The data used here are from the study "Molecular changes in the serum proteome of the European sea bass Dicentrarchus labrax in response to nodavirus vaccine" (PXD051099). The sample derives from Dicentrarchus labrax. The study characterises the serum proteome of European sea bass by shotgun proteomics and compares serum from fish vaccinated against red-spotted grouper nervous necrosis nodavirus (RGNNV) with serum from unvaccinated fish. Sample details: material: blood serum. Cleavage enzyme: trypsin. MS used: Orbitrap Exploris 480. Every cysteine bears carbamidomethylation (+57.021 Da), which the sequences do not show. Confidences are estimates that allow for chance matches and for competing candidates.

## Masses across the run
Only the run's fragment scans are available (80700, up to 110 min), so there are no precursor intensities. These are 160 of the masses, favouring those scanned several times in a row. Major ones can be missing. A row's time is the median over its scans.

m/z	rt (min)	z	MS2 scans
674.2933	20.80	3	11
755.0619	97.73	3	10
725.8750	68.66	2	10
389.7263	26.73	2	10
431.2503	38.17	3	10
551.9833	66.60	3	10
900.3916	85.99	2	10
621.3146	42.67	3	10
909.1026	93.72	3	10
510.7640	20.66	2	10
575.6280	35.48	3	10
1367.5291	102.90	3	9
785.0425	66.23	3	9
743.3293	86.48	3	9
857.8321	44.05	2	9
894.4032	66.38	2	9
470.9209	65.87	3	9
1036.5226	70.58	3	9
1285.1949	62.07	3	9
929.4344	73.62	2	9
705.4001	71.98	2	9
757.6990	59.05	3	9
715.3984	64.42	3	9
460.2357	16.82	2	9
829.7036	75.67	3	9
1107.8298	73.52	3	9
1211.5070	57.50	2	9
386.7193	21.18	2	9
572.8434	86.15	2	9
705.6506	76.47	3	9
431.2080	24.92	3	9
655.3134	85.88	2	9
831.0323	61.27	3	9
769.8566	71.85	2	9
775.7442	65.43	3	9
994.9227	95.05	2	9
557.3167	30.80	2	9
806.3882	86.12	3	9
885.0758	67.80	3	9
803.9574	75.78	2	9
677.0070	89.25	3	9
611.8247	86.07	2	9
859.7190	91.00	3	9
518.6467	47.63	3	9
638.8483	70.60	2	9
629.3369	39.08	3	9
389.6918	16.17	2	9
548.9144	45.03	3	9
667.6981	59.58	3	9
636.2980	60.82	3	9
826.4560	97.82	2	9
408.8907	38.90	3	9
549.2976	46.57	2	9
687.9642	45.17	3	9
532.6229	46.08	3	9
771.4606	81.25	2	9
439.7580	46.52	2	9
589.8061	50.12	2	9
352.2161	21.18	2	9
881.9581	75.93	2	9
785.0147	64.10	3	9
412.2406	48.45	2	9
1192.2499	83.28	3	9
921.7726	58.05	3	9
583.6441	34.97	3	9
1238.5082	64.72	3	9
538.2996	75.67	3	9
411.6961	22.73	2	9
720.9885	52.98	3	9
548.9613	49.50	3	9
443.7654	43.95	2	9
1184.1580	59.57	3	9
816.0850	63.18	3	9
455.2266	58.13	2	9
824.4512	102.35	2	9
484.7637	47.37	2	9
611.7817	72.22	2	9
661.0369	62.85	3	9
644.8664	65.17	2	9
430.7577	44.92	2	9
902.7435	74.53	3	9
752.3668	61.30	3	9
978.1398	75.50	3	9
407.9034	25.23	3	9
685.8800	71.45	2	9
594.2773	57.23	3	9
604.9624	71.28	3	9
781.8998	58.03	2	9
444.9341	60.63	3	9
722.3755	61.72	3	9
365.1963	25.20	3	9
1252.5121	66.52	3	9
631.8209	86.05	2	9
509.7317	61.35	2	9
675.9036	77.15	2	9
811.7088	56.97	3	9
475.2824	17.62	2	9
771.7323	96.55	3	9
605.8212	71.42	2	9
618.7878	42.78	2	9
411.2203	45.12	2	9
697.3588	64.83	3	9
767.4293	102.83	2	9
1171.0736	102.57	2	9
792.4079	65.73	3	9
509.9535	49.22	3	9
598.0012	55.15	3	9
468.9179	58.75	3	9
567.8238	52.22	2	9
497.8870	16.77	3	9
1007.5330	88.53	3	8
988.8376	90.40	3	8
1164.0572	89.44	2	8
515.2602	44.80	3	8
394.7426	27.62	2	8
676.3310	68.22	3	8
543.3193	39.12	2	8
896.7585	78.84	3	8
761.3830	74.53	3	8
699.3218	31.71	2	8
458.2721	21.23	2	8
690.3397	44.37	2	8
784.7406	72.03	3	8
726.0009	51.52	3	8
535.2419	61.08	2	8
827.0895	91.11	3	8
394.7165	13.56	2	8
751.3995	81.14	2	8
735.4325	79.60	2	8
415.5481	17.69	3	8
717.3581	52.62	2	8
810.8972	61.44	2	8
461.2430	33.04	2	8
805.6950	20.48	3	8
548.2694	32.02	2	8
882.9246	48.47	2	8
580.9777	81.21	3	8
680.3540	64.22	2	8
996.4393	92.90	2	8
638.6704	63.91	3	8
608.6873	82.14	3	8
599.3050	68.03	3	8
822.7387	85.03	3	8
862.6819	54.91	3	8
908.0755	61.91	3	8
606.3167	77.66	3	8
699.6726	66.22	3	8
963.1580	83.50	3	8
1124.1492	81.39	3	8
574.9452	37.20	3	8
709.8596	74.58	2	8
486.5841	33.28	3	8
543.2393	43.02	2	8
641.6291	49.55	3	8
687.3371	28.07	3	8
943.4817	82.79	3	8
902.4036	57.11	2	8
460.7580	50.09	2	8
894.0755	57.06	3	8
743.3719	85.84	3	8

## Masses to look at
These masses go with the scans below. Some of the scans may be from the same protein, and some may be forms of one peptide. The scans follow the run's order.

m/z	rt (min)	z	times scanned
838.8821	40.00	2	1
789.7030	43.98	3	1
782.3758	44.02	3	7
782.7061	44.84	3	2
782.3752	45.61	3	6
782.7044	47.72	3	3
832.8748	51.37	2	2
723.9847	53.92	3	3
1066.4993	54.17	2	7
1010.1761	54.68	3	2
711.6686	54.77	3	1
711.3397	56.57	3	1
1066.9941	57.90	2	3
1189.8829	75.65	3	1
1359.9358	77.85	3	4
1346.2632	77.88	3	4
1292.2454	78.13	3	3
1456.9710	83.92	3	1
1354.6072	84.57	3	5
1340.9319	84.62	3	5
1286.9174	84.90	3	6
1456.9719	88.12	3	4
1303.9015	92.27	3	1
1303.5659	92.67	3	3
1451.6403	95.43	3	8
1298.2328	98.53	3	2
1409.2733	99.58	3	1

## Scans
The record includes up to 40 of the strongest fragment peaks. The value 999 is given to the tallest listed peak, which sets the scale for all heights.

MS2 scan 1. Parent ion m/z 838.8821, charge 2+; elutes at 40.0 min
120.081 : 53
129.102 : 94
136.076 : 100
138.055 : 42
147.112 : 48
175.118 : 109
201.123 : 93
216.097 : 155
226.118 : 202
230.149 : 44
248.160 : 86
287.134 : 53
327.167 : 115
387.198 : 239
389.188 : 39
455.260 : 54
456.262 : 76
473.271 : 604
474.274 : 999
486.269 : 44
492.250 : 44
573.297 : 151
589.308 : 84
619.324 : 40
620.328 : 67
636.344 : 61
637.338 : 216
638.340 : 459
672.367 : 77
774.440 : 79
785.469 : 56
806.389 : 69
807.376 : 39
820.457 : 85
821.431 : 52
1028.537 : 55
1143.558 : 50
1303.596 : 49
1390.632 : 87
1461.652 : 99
Peak labels: 175.118 -> y1; 216.097 -> b2; 287.134 -> b3; 387.198 -> y3; 486.269 -> y4; 573.297 -> y5; 672.367 -> y6; 1028.537 -> y9; 1143.558 -> y10; 1303.596 -> y11; 1390.632 -> y12; 1461.652 -> y13
Ranking:
#1 SQASCDNEIVSVPDR, 99%

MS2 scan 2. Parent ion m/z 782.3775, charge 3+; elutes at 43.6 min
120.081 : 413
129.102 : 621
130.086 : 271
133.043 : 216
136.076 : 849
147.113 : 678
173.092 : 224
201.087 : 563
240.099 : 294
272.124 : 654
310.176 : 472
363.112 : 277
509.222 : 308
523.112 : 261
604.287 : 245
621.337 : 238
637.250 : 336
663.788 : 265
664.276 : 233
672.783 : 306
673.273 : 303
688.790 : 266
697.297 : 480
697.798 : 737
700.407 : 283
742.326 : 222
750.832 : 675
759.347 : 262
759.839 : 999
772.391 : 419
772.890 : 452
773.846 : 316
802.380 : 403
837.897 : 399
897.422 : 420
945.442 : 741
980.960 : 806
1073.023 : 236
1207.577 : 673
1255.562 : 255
Peak labels: 133.043 -> imm C(cam); 173.092 -> a2; 201.087 -> b2; 272.124 -> b3; 621.337 -> y11++; 802.380 -> y14++; 837.897 -> y15++; 945.442 -> y17++; 980.960 -> y18++; 1073.023 -> y20++
Ranking:
#1 AEALASQASCDNEIVSVPDRGR, 90%

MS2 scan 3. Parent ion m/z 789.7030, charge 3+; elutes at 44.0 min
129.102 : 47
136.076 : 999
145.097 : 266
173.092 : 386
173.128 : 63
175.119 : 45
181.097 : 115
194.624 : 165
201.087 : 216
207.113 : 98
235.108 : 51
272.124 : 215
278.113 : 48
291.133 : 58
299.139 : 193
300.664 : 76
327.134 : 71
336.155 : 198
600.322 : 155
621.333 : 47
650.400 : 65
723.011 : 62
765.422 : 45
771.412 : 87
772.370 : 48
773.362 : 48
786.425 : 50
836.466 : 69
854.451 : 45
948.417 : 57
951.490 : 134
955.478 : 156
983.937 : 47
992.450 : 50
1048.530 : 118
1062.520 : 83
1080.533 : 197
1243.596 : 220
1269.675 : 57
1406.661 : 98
Peak labels: 173.092 -> a2; 175.119 -> y1; 194.624 -> y3++; 201.087 -> b2; 272.124 -> b3; 300.664 -> y5++; 600.322 -> y5; 621.333 -> y11++; 723.011 -> y20+++; 786.425 -> y7
Ranking:
#1 AEALASQASCDNEIVSVPDRGR with a sodium ion in place of a proton (+21.982 Da); the site is not settled, 40%

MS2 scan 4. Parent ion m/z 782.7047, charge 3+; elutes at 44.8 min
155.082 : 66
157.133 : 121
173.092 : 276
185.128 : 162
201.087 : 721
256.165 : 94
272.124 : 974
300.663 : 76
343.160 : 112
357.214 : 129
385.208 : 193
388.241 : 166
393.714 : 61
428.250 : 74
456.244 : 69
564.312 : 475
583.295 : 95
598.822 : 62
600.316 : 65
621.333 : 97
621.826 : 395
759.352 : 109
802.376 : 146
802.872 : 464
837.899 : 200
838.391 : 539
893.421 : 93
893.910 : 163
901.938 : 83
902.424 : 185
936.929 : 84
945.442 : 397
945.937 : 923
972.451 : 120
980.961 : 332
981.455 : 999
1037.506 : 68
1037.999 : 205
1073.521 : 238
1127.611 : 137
Against scan 2, the neutral mass is about 0.98 Da heavier. Recurring here: that scan's b2 and b3. Shifted by that mass, divided by the ion's charge: scan 2's y11++ to 621.826, y14++ to 802.872, y15++ to 838.391, y17++ to 945.937, y18++ to 981.455.
Peak labels: 157.133 -> int(AL-CO); 173.092 -> a2; 185.128 -> int(AL); 201.087 -> b2; 256.165 -> int(ALA); 272.124 -> b3; 300.663 -> y5++; 357.214 -> a4; 385.208 -> b4; 388.241 -> y3; 393.714 -> y7++; 428.250 -> a5; 456.244 -> b5; 564.312 -> y10++; 583.295 -> y5-NH3; 600.316 -> y5; 621.826 -> y11++; 759.352 -> y13++; 802.872 -> y14++; 838.391 -> y15++; 893.421 -> y16-H2O++; 893.910 -> y16-NH3++; 902.424 -> y16++; 936.929 -> y17-H2O++; 945.937 -> y17++; 972.451 -> y18-H2O++; 981.455 -> y18++; 1037.999 -> y19++; 1073.521 -> y20++; 1127.611 -> y10
Ranking:
#1 AEALASQASCDN[Deamidated]EIVSVPDRGR, 98%

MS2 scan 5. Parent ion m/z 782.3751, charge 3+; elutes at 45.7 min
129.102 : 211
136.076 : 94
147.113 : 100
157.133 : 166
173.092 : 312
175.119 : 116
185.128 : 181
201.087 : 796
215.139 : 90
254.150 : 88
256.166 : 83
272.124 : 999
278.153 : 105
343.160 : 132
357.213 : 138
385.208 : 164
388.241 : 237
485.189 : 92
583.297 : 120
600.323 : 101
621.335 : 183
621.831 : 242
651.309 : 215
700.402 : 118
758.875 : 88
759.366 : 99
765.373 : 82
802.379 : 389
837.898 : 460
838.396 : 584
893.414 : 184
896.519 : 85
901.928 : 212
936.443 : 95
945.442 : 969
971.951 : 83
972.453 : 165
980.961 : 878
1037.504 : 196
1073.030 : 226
The same precursor as scan 2, but 2 min later. Shared peaks include scan 2's b2, b3, y11++, y14++, y15++, y17++, y18++ and y20++.
Peak labels: 157.133 -> int(AL-CO); 173.092 -> a2; 175.119 -> y1; 185.128 -> int(AL); 201.087 -> b2; 256.166 -> int(ALA); 272.124 -> b3; 357.213 -> a4; 385.208 -> b4; 388.241 -> y3; 583.297 -> y5-NH3; 600.323 -> y5; 621.335 -> y11++; 621.831 -> y11++ M+1; 802.379 -> y14++; 837.898 -> y15++; 838.396 -> y15++ M+1; 893.414 -> y16-NH3++; 901.928 -> y16++; 936.443 -> y17-H2O++; 945.442 -> y17++; 971.951 -> y18-H2O++; 972.453 -> y18-NH3++; 980.961 -> y18++; 1037.504 -> y19++; 1073.030 -> y20++
Ranking:
#1 AEALASQASCDNEIVSVPDRGR, 99%

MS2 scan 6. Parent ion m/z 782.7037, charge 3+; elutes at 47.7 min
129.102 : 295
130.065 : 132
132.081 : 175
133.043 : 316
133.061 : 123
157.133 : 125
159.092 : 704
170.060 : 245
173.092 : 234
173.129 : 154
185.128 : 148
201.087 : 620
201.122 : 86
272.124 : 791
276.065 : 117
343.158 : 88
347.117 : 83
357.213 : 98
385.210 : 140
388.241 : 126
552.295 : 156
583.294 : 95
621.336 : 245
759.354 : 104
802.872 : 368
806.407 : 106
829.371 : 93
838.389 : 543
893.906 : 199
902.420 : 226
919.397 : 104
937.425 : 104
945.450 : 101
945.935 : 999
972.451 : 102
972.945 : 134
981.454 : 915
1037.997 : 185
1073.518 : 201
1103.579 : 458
Same precursor as scan 4, but 3 min later. The peaks in common include scan 4's y13++, y14++, y15++, y16++, y17++, y18++, y19++ and y20++.
Peak labels: 133.043 -> imm C(cam); 157.133 -> int(AL-CO); 173.092 -> a2; 185.128 -> int(AL); 201.087 -> b2; 272.124 -> b3; 276.065 -> int(CD); 357.213 -> a4; 385.210 -> b4; 388.241 -> y3; 583.294 -> y5-NH3; 759.354 -> y13++; 802.872 -> y14++; 838.389 -> y15++; 893.906 -> y16-NH3++; 902.420 -> y16++; 937.425 -> y17-NH3++; 945.935 -> y17++; 972.451 -> y18-H2O++; 972.945 -> y18-NH3++; 981.454 -> y18++; 1037.997 -> y19++; 1073.518 -> y20++
Ranking:
#1 AEALASQASCDN[Deamidated]EIVSVPDRGR, 70%

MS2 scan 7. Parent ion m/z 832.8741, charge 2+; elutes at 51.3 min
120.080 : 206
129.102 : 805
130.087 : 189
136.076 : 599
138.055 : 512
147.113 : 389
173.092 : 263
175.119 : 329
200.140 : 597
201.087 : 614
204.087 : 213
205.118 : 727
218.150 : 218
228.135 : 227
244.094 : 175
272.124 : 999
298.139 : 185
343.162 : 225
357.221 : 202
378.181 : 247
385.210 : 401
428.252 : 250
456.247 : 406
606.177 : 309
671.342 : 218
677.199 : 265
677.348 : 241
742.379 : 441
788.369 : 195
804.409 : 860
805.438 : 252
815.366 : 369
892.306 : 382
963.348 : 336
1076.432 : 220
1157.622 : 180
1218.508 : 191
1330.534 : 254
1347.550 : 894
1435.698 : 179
Relative to scan 5, the neutral mass is about 680.37 Da lighter. Shared peaks include scan 5's b2, b3 and b4.
Peak labels: 173.092 -> a2; 201.087 -> b2; 205.118 -> y2; 272.124 -> b3; 385.210 -> b4; 428.252 -> a5; 456.247 -> b5; 671.342 -> b7; 742.379 -> b8; 1218.508 -> b12; 1330.534 -> b13-NH3; 1347.550 -> b13
Ranking:
#1 AEALASQASCDNEIVS, 99%

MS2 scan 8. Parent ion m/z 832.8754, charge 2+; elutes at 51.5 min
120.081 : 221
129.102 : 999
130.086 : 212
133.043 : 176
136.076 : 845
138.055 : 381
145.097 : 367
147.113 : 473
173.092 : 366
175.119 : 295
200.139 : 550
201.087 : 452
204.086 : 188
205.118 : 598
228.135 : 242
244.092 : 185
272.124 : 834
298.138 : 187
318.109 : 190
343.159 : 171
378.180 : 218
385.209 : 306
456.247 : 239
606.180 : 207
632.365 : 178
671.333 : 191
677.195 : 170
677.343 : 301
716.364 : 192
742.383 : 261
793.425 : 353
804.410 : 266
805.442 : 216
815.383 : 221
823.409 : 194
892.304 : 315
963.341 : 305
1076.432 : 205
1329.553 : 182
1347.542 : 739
The same precursor as scan 7 and at about the same time. Shared peaks include that scan's b2, b3, b4, b5, b7, b8, b13 and y2.
Peak labels: 133.043 -> imm C(cam); 173.092 -> a2; 201.087 -> b2; 205.118 -> y2; 272.124 -> b3; 385.209 -> b4; 456.247 -> b5; 671.333 -> b7; 742.383 -> b8; 1329.553 -> b13-H2O; 1347.542 -> b13
Ranking:
#1 AEALASQASCDNEIVS, 99%

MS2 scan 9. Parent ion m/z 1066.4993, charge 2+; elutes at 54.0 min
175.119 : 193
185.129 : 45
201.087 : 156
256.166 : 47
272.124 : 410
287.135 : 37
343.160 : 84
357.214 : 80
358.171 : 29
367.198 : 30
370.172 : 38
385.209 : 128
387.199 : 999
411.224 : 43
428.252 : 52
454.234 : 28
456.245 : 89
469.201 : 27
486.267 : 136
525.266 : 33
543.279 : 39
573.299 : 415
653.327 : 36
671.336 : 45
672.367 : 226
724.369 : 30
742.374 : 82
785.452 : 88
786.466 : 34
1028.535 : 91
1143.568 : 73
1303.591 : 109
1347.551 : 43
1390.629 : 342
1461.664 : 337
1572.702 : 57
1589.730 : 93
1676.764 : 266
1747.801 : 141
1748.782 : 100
Relative to scan 5, this peptide measures about 213.12 Da lighter. Recurring here: that scan's b2, b3, b4 and y1. Shifted by that mass: that scan's y5 to 387.199 (y3 here).
Peak labels: 175.119 -> y1; 185.129 -> int(AL); 201.087 -> b2; 256.166 -> int(ALA); 272.124 -> b3; 287.135 -> int(ASQ); 357.214 -> a4; 358.171 -> int(ASQA); 367.198 -> b4-H2O; 370.172 -> y3-NH3; 385.209 -> b4; 387.199 -> y3; 428.252 -> a5; 456.245 -> b5; 486.267 -> y4; 525.266 -> b6-H2O; 543.279 -> b6; 573.299 -> y5; 653.327 -> b7-H2O; 671.336 -> b7; 672.367 -> y6; 724.369 -> b8-H2O; 742.374 -> b8; 785.452 -> y7; 1028.535 -> y9; 1143.568 -> y10; 1303.591 -> y11; 1347.551 -> b13; 1390.629 -> y12; 1461.664 -> y13; 1572.702 -> y14-NH3; 1589.730 -> y14; 1676.764 -> y15; 1747.801 -> y16
Ranking:
#1 AEALASQASCDNEIVSVPDR, 99%

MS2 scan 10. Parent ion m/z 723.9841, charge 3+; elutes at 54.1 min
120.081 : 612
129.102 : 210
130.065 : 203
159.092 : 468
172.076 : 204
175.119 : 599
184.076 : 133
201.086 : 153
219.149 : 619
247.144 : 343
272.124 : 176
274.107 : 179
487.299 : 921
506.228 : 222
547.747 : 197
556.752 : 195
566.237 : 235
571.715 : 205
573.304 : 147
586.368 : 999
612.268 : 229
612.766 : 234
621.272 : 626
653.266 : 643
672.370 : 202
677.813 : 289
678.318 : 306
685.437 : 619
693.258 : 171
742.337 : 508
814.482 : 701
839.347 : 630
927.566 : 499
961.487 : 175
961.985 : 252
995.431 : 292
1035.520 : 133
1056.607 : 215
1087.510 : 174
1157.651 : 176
Peak labels: 175.119 -> y1; 201.086 -> b2; 272.124 -> b3; 573.304 -> y5; 672.370 -> y6
Ranking:
#1 AEALASQASCDNEIVSVPDR plus a calcium ion in place of two protons (+37.947 Da), site not determined, 40%

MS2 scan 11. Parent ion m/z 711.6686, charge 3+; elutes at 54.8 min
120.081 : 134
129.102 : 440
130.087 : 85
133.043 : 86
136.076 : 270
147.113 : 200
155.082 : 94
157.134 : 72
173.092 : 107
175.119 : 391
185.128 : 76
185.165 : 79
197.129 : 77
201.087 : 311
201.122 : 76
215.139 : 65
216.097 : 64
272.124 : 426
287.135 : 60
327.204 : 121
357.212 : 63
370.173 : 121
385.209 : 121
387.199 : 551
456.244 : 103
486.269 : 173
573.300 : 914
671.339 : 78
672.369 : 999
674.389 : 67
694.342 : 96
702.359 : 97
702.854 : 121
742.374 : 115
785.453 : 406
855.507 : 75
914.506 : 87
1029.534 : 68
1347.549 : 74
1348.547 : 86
Peak labels: 133.043 -> imm C(cam); 157.134 -> int(AL-CO); 173.092 -> a2; 175.119 -> y1; 185.128 -> int(AL); 197.129 -> int(VP); 201.087 -> b2; 216.097 -> int(SQ); 272.124 -> b3; 287.135 -> int(ASQ); 357.212 -> a4; 370.173 -> y3-NH3; 385.209 -> b4; 387.199 -> y3; 456.244 -> b5; 486.269 -> y4; 573.300 -> y5; 671.339 -> b7; 672.369 -> y6; 742.374 -> b8; 785.453 -> y7; 1347.549 -> b13; 1348.547 -> b13 M+1
Ranking:
#1 AEALASQASCDNEIVSVPDR picked at isotope +1, 98%

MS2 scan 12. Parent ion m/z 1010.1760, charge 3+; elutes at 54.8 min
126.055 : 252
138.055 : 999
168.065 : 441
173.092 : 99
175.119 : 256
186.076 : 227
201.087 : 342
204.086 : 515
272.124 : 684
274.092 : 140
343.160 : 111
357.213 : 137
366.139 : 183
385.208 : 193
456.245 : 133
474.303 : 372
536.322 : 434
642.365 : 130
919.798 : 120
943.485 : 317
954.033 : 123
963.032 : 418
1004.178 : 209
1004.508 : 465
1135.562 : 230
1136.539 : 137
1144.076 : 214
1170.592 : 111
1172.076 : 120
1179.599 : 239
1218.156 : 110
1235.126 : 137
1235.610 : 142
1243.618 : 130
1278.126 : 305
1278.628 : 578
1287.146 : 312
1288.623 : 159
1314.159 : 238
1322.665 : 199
Against scan 2, the neutral mass is about 683.40 Da heavier. Shared peaks include that scan's b2 and b3. Moved by the same mass, divided by the ion's charge: that scan's y11++ to 963.032 (y17++ here), y14++ to 1144.076 (y20++ here), y15++ to 1179.599 (y21++ here), y17++ to 1287.146 (y23++ here), y18++ to 1322.665 (y24++ here).
Peak labels: 173.092 -> a2; 175.119 -> y1; 201.087 -> b2; 272.124 -> b3; 357.213 -> a4; 385.208 -> b4; 456.245 -> b5; 474.303 -> y4; 536.322 -> y9++; 642.365 -> y11++; 919.798 -> y25+++; 943.485 -> y26+++; 954.033 -> y17-H2O++; 963.032 -> y17++; 1004.178 -> p-H2O+++; 1004.508 -> p-NH3+++; 1135.562 -> y20-NH3++; 1144.076 -> y20++; 1170.592 -> y21-H2O++; 1179.599 -> y21++; 1243.618 -> y22++; 1278.628 -> y23-NH3++; 1287.146 -> y23++; 1322.665 -> y24++
Ranking:
#1 AEALASQASCDNEIVSVPDRGRIDVVTR, 90%

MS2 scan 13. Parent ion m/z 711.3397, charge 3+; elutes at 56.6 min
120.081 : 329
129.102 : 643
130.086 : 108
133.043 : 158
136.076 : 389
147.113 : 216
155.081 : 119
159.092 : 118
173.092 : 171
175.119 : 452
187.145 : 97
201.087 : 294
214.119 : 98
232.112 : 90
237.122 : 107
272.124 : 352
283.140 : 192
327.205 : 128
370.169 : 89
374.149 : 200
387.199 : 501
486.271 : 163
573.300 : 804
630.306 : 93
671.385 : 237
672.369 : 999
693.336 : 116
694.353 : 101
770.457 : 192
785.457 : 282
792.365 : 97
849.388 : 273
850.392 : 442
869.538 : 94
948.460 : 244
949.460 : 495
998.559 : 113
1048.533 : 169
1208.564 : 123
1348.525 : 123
Same neutral mass as scan 9, at another charge, but 3 min later. Shared peaks include that scan's b2, b3, y1, y3, y4, y5, y6 and y7.
Peak labels: 133.043 -> imm C(cam); 173.092 -> a2; 175.119 -> y1; 201.087 -> b2; 272.124 -> b3; 370.169 -> y3-NH3; 387.199 -> y3; 486.271 -> y4; 573.300 -> y5; 672.369 -> y6; 785.457 -> y7
Ranking:
#1 AEALASQASCDNEIVSVPDR, 90%
Likely interfering peptide: VNCVVGYSGFYR (2+), giving 214.119 -> b2; 374.149 -> b3; 792.365 -> y6; 849.388 -> y7; 948.460 -> y8

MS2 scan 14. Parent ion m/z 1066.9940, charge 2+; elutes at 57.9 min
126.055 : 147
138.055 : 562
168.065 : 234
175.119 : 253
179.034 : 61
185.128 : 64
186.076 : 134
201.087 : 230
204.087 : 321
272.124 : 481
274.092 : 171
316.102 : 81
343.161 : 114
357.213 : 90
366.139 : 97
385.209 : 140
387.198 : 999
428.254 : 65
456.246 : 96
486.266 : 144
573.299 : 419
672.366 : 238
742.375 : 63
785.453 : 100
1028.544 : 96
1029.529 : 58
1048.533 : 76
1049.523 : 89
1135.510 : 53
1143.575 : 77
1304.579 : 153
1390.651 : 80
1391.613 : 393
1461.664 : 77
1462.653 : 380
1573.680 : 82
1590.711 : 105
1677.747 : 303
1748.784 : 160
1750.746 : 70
Relative to scan 13, this peptide measures about 0.98 Da heavier. The peaks in common include scan 13's b2, b3, y1, y3, y4, y5, y6 and y7.
Peak labels: 175.119 -> y1; 185.128 -> int(AL); 201.087 -> b2; 272.124 -> b3; 357.213 -> a4; 385.209 -> b4; 387.198 -> y3; 428.254 -> a5; 456.246 -> b5; 486.266 -> y4; 573.299 -> y5; 672.366 -> y6; 742.375 -> b8; 785.453 -> y7; 1029.529 -> y9; 1304.579 -> y11; 1391.613 -> y12; 1462.653 -> y13; 1573.680 -> y14-NH3; 1590.711 -> y14; 1677.747 -> y15; 1748.784 -> y16
Ranking:
#1 AEALASQASCDN[Deamidated]EIVSVPDR, 95%

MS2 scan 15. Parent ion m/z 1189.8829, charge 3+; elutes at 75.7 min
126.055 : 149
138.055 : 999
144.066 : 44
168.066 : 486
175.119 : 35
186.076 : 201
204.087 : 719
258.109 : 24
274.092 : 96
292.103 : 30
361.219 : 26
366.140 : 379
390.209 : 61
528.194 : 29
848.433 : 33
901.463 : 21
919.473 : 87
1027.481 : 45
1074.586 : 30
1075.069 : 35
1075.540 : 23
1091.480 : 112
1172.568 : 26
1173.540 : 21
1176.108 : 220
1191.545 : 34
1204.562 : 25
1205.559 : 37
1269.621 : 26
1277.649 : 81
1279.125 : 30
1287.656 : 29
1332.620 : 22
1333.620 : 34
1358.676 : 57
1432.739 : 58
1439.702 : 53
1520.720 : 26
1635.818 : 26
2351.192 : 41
Peak labels: nothing assigned
Ranking: none found

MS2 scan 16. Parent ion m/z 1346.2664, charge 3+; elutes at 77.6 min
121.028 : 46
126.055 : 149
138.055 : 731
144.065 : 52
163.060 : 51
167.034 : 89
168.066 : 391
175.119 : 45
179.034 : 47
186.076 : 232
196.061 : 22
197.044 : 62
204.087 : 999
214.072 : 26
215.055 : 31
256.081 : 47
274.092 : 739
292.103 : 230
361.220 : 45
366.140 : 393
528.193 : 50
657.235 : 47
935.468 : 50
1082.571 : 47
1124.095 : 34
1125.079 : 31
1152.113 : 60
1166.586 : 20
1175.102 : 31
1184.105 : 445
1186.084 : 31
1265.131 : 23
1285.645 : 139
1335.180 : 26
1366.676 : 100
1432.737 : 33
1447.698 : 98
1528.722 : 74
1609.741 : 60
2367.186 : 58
Peak labels: nothing assigned
Ranking: not identified

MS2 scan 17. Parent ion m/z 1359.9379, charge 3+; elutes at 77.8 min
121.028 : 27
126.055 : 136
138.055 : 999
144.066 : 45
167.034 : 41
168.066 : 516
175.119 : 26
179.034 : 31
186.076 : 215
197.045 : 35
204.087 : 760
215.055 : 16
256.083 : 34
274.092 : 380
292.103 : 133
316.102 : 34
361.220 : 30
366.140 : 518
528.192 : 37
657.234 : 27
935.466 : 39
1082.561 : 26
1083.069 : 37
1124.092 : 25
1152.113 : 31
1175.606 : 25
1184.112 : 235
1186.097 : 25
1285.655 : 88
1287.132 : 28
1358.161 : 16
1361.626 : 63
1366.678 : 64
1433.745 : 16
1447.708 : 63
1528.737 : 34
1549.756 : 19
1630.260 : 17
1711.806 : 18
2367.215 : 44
Peak labels: nothing assigned
Ranking: none found

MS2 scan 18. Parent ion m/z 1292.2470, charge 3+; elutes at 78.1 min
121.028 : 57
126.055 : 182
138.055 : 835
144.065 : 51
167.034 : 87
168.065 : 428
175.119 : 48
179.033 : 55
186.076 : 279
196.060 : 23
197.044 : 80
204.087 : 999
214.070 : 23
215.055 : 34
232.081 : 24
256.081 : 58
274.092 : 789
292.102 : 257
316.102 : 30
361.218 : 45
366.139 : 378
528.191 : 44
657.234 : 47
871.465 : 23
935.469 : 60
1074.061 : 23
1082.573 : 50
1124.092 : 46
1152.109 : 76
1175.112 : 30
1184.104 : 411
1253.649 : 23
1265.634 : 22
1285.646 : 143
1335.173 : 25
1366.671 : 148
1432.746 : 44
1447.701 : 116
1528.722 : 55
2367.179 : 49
Peak labels: nothing assigned
Ranking: not identified

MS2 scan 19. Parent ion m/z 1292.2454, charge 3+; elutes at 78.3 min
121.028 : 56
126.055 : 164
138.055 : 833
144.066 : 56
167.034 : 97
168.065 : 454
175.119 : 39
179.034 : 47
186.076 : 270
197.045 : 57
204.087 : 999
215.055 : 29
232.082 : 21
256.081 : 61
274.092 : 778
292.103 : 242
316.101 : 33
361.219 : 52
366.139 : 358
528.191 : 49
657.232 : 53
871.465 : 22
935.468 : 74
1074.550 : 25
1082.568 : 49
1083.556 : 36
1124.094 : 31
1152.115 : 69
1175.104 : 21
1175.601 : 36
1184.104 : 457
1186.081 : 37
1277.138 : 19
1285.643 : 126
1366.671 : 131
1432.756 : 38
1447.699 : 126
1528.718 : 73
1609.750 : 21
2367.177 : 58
Peak labels: nothing assigned
Ranking: no peptide assigned

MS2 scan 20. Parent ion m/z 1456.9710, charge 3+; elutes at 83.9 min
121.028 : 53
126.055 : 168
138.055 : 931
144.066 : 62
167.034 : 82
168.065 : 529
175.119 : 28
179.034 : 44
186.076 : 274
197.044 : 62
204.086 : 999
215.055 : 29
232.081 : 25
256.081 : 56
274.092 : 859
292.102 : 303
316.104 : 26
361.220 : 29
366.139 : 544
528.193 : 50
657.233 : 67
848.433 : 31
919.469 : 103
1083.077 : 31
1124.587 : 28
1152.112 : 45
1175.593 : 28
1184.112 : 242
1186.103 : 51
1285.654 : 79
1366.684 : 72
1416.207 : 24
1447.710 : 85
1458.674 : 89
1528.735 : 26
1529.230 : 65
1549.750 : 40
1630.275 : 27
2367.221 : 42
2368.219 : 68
Peak labels: 138.055 -> HexNAc fragment oxonium; 144.066 -> HexNAc fragment oxonium; 168.065 -> HexNAc-2H2O oxonium; 175.119 -> y1; 186.076 -> HexNAc-H2O oxonium; 204.086 -> HexNAc oxonium; 274.092 -> NeuAc-H2O oxonium; 292.102 -> NeuAc oxonium; 361.220 -> y3; 366.139 -> HexHexNAc oxonium; 528.193 -> Hex2HexNAc oxonium; 657.233 -> HexHexNAcNeuAc oxonium; 848.433 -> b7; 919.469 -> b8; 1184.112 -> Y1++; 1285.654 -> Y2++; 1366.684 -> Y3++; 1447.710 -> Y4++; 1528.735 -> Y5++; 1529.230 -> Y5++ M+1; 2367.221 -> Y1; 2368.219 -> Y1 M+1
Ranking:
#1 KTLSWTMAPSALGVM[Oxidation]N[Glycan:HexNAc4Hex5NeuAc2]VSVR, 90%

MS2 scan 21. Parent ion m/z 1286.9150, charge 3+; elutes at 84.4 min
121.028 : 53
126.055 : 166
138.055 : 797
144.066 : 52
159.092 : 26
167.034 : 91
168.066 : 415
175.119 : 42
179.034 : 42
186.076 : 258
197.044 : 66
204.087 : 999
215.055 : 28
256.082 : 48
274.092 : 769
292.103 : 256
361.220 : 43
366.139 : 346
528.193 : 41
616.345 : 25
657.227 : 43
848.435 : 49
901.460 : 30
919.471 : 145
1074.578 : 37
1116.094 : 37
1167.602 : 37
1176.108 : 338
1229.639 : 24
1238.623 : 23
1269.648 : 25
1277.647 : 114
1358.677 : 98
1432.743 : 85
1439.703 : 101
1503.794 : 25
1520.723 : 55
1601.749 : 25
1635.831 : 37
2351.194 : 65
Peak labels: nothing assigned
Ranking: unknown

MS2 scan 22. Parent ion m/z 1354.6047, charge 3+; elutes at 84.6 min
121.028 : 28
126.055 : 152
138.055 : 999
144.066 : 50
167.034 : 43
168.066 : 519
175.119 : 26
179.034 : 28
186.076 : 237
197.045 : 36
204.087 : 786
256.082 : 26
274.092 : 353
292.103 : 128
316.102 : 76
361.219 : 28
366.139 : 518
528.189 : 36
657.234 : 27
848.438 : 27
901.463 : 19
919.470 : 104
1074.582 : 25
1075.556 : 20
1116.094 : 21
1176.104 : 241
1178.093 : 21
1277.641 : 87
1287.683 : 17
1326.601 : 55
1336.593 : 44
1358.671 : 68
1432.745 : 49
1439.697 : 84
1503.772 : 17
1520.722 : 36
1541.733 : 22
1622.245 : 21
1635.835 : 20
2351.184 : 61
Peak labels: 138.055 -> HexNAc fragment oxonium; 144.066 -> HexNAc fragment oxonium; 168.066 -> HexNAc-2H2O oxonium; 175.119 -> y1; 186.076 -> HexNAc-H2O oxonium; 204.087 -> HexNAc oxonium; 274.092 -> NeuAc-H2O oxonium; 292.103 -> NeuAc oxonium; 361.219 -> y3; 366.139 -> HexHexNAc oxonium; 528.189 -> Hex2HexNAc oxonium; 657.234 -> HexHexNAcNeuAc oxonium; 848.438 -> b7; 901.463 -> b8-H2O; 919.470 -> b8; 1176.104 -> Y1++; 1277.641 -> Y2++; 1287.683 -> b12; 1358.671 -> Y3++; 1439.697 -> Y4++; 1520.722 -> Y5++
Ranking:
#1 KTLSWTMAPSALGVMN[Glycan:HexNAc4Hex5NeuAc1]VSVR, 90%

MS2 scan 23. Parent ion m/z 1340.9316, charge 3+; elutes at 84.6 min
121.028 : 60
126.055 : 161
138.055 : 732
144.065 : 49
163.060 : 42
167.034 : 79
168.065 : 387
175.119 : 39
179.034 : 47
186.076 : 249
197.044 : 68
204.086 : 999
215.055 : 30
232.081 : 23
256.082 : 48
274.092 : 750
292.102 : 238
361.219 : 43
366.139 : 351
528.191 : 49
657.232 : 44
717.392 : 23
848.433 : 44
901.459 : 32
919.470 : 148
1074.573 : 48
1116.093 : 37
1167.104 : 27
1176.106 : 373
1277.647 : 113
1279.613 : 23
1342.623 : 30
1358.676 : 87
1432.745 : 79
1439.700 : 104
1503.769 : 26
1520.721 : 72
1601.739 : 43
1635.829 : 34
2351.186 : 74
Peak labels: 138.055 -> HexNAc fragment oxonium; 144.065 -> HexNAc fragment oxonium; 168.065 -> HexNAc-2H2O oxonium; 175.119 -> y1; 186.076 -> HexNAc-H2O oxonium; 204.086 -> HexNAc oxonium; 274.092 -> NeuAc-H2O oxonium; 292.102 -> NeuAc oxonium; 361.219 -> y3; 366.139 -> HexHexNAc oxonium; 528.191 -> Hex2HexNAc oxonium; 657.232 -> HexHexNAcNeuAc oxonium; 717.392 -> b6; 848.433 -> b7; 901.459 -> b8-H2O; 919.470 -> b8; 1074.573 -> Y0++; 1176.106 -> Y1++; 1277.647 -> Y2++; 1358.676 -> Y3++; 1439.700 -> Y4++; 1520.721 -> Y5++
Ranking:
#1 KTLSWTMAPSALGVMN[Glycan:HexNAc3Hex6NeuAc1]VSVR, 90%

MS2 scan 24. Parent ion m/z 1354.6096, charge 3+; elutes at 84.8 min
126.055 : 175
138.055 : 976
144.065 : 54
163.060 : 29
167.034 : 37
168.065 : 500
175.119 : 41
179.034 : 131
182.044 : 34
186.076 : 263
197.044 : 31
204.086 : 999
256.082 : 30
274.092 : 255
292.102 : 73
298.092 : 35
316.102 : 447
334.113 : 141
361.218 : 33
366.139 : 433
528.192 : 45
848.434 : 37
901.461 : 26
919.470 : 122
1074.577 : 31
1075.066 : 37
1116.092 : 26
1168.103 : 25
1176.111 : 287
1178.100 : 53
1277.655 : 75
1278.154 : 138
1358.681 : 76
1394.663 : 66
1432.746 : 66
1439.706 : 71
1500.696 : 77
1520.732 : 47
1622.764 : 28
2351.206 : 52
Peak labels: nothing assigned
Ranking: not identified

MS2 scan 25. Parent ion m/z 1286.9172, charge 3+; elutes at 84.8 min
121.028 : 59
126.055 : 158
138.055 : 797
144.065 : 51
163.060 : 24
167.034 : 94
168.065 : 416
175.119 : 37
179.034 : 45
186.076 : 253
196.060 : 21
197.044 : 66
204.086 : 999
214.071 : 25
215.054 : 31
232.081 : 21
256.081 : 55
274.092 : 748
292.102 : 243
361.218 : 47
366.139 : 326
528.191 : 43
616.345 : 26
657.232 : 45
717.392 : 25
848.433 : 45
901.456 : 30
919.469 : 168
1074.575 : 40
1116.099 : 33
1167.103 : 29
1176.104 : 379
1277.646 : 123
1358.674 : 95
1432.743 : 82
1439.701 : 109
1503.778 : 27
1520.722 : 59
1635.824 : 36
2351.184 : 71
Peak labels: 138.055 -> HexNAc fragment oxonium; 144.065 -> HexNAc fragment oxonium; 168.065 -> HexNAc-2H2O oxonium; 175.119 -> y1; 186.076 -> HexNAc-H2O oxonium; 204.086 -> HexNAc oxonium; 274.092 -> NeuAc-H2O oxonium; 292.102 -> NeuAc oxonium; 361.218 -> y3; 366.139 -> HexHexNAc oxonium; 528.191 -> Hex2HexNAc oxonium; 616.345 -> b5; 657.232 -> HexHexNAcNeuAc oxonium; 717.392 -> b6; 848.433 -> b7; 901.456 -> b8-H2O; 919.469 -> b8; 1074.575 -> Y0++; 1176.104 -> Y1++; 1277.646 -> Y2++; 1358.674 -> Y3++; 1439.701 -> Y4++; 1520.722 -> Y5++
Ranking:
#1 KTLSWTMAPSALGVMN[Glycan:HexNAc3Hex5NeuAc1]VSVR, 90%

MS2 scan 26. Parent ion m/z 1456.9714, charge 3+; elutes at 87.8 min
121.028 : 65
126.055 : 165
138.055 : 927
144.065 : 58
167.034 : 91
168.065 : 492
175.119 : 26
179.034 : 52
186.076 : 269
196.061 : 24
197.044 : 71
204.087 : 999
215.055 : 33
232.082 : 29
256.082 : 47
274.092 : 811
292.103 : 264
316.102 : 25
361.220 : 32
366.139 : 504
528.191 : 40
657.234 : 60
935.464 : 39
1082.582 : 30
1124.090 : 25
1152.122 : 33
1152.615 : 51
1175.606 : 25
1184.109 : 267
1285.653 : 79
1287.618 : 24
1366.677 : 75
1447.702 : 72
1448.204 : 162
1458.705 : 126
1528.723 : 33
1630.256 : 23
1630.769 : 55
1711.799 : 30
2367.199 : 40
Peak labels: nothing assigned
Ranking: not identified

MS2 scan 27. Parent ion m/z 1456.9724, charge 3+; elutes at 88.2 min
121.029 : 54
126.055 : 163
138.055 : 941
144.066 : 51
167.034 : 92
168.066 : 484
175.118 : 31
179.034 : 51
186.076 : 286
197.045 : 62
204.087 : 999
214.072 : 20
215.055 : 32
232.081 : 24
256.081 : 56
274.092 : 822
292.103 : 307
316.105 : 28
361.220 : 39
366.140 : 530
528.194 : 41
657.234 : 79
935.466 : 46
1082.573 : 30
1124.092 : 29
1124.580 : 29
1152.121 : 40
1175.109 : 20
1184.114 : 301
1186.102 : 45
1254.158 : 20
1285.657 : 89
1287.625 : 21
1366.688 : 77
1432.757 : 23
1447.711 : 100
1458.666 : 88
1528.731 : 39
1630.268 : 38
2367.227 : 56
Peak labels: 138.055 -> HexNAc fragment oxonium; 144.066 -> HexNAc fragment oxonium; 168.066 -> HexNAc-2H2O oxonium; 175.118 -> y1; 186.076 -> HexNAc-H2O oxonium; 204.087 -> HexNAc oxonium; 274.092 -> NeuAc-H2O oxonium; 292.103 -> NeuAc oxonium; 361.220 -> y3; 366.140 -> HexHexNAc oxonium; 528.194 -> Hex2HexNAc oxonium; 657.234 -> HexHexNAcNeuAc oxonium; 935.466 -> b8; 1082.573 -> Y0++; 1184.114 -> Y1++; 1285.657 -> b12-H2O; 1366.688 -> Y3++; 1447.711 -> y14; 1528.731 -> Y5++; 2367.227 -> Y1
Ranking:
#1 KTLSWTM[Oxidation]APSALGVMN[Glycan:HexNAc4Hex5NeuAc2]VSVR, 90%

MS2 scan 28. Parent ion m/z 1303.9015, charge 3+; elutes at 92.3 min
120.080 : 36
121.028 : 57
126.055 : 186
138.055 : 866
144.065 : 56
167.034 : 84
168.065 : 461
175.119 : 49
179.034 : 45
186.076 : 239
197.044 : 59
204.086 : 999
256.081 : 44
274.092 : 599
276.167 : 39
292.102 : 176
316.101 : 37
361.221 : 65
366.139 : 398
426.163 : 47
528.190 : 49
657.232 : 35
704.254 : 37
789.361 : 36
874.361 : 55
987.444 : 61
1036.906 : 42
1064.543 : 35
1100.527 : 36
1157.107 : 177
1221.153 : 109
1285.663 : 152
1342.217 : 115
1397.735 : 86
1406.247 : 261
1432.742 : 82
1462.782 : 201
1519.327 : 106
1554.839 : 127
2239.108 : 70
Peak labels: nothing assigned
Ranking: unassigned

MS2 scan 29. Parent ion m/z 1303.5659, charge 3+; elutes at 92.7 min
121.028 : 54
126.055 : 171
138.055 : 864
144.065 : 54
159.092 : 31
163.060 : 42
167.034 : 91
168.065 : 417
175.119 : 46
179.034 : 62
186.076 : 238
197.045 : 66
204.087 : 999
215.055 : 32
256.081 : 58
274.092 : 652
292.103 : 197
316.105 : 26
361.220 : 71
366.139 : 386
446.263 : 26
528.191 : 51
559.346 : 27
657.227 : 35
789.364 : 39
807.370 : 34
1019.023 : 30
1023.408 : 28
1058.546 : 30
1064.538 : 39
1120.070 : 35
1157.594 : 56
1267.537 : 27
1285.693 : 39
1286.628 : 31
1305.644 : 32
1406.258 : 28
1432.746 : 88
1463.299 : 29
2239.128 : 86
Peak labels: nothing assigned
Ranking: none found

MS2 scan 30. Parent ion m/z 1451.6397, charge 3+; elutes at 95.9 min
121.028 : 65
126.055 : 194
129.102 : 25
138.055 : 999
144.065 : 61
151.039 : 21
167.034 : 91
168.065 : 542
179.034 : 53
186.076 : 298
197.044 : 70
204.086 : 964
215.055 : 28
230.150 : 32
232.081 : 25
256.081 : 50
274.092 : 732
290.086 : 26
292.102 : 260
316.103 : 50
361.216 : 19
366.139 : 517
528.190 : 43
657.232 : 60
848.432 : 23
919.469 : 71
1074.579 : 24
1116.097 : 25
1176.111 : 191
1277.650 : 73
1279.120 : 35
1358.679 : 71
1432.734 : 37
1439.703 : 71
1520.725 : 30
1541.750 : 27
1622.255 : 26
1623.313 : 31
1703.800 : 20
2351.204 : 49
Peak labels: 138.055 -> HexNAc fragment oxonium; 144.065 -> HexNAc fragment oxonium; 168.065 -> HexNAc-2H2O oxonium; 186.076 -> HexNAc-H2O oxonium; 204.086 -> HexNAc oxonium; 230.150 -> b2; 274.092 -> NeuAc-H2O oxonium; 292.102 -> NeuAc oxonium; 361.216 -> y3; 366.139 -> HexHexNAc oxonium; 528.190 -> Hex2HexNAc oxonium; 657.232 -> HexHexNAcNeuAc oxonium; 848.432 -> b7; 919.469 -> b8; 1074.579 -> Y0++; 1176.111 -> Y1++; 1277.650 -> Y2++; 1358.679 -> Y3++; 1439.703 -> Y4++; 1520.725 -> Y5++; 2351.204 -> Y1
Ranking:
#1 KTLSWTMAPSALGVMN[Glycan:HexNAc4Hex5NeuAc2]VSVR, 90%

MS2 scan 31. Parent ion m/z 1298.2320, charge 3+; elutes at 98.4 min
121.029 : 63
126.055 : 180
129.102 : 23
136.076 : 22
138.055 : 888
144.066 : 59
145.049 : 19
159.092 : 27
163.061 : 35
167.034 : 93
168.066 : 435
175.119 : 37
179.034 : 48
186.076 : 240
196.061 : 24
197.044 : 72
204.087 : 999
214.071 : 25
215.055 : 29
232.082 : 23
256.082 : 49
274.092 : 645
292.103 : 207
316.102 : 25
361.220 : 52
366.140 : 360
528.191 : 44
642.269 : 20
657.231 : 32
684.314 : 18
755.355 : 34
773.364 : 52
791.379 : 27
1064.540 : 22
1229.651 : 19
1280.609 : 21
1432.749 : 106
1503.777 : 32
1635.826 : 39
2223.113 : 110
Peak labels: nothing assigned
Ranking: unknown

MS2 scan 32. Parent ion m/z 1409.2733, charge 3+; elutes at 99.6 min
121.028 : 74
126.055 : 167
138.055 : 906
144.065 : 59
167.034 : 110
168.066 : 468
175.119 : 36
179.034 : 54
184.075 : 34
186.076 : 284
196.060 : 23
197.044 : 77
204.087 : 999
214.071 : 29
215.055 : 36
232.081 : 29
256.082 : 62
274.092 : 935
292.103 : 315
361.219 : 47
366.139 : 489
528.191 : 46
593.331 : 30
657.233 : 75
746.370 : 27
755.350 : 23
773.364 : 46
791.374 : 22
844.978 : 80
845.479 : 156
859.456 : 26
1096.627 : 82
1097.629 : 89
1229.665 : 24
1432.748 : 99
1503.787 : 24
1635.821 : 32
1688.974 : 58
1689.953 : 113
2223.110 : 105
Peak labels: nothing assigned
Ranking: no peptide assigned

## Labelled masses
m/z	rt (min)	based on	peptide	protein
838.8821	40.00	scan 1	SQASCDNEIVSVPDR	Alpha-2-macroglobulin (A0A8P4G730)
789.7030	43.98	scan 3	AEALASQASCDNEIVSVPDRGR and a sodium ion in place of a proton (+21.982 Da), position not fixed by the fragments (only a guess)	Alpha-2-macroglobulin (A0A8P4G730), if the peptide is right
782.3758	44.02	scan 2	AEALASQASCDNEIVSVPDRGR	Alpha-2-macroglobulin (A0A8P4G730)
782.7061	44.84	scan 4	AEALASQASCDN[Deamidated]EIVSVPDRGR	Alpha-2-macroglobulin (A0A8P4G730)
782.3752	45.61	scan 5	AEALASQASCDNEIVSVPDRGR	Alpha-2-macroglobulin (A0A8P4G730)
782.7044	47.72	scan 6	AEALASQASCDN[Deamidated]EIVSVPDRGR (uncertain)	Alpha-2-macroglobulin (A0A8P4G730), if the peptide is right
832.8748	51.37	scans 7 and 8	AEALASQASCDNEIVS	Alpha-2-macroglobulin (A0A8P4G730)
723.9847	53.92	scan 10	AEALASQASCDNEIVSVPDR with a calcium ion in place of two protons (+37.947 Da); the site is not settled (only a guess)	Alpha-2-macroglobulin (A0A8P4G730), if the peptide is right
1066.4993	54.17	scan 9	AEALASQASCDNEIVSVPDR	Alpha-2-macroglobulin (A0A8P4G730)
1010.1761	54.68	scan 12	AEALASQASCDNEIVSVPDRGRIDVVTR	Alpha-2-macroglobulin (A0A8P4G730)
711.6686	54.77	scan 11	AEALASQASCDNEIVSVPDR picked at isotope +1	Alpha-2-macroglobulin (A0A8P4G730)
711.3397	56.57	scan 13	AEALASQASCDNEIVSVPDR	Alpha-2-macroglobulin (A0A8P4G730)
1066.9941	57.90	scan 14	AEALASQASCDN[Deamidated]EIVSVPDR	Alpha-2-macroglobulin (A0A8P4G730)
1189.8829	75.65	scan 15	unlabelled	-
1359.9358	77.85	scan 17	unlabelled	-
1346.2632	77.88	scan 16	unlabelled	-
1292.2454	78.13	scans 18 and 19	unlabelled	-
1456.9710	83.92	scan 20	KTLSWTMAPSALGVM[Oxidation]N[Glycan:HexNAc4Hex5NeuAc2]VSVR	Alpha-2-macroglobulin (A0A8P4G730)
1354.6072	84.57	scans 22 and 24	KTLSWTMAPSALGVMN[Glycan:HexNAc4Hex5NeuAc1]VSVR	Alpha-2-macroglobulin (A0A8P4G730)
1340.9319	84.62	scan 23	KTLSWTMAPSALGVMN[Glycan:HexNAc3Hex6NeuAc1]VSVR	Alpha-2-macroglobulin (A0A8P4G730)
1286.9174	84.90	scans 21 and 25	KTLSWTMAPSALGVMN[Glycan:HexNAc3Hex5NeuAc1]VSVR	Alpha-2-macroglobulin (A0A8P4G730)
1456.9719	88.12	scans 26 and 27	KTLSWTM[Oxidation]APSALGVMN[Glycan:HexNAc4Hex5NeuAc2]VSVR	Alpha-2-macroglobulin (A0A8P4G730)
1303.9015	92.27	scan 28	unlabelled	-
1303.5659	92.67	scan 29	unlabelled	-
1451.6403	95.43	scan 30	KTLSWTMAPSALGVMN[Glycan:HexNAc4Hex5NeuAc2]VSVR	Alpha-2-macroglobulin (A0A8P4G730)
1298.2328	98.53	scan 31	unlabelled	-
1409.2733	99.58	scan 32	unlabelled	-

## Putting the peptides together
- Scans 1, 2, 4, 5, 7, 8, 9, 11, 12, 13, 14, 20, 22, 23, 25, 27 and 30: 6 peptides of Alpha-2-macroglobulin (LOC127362165, A0A8P4G730). These scans cover residues 868-915 of its 1460 residues. Scans 3, 6 and 10 may belong here too.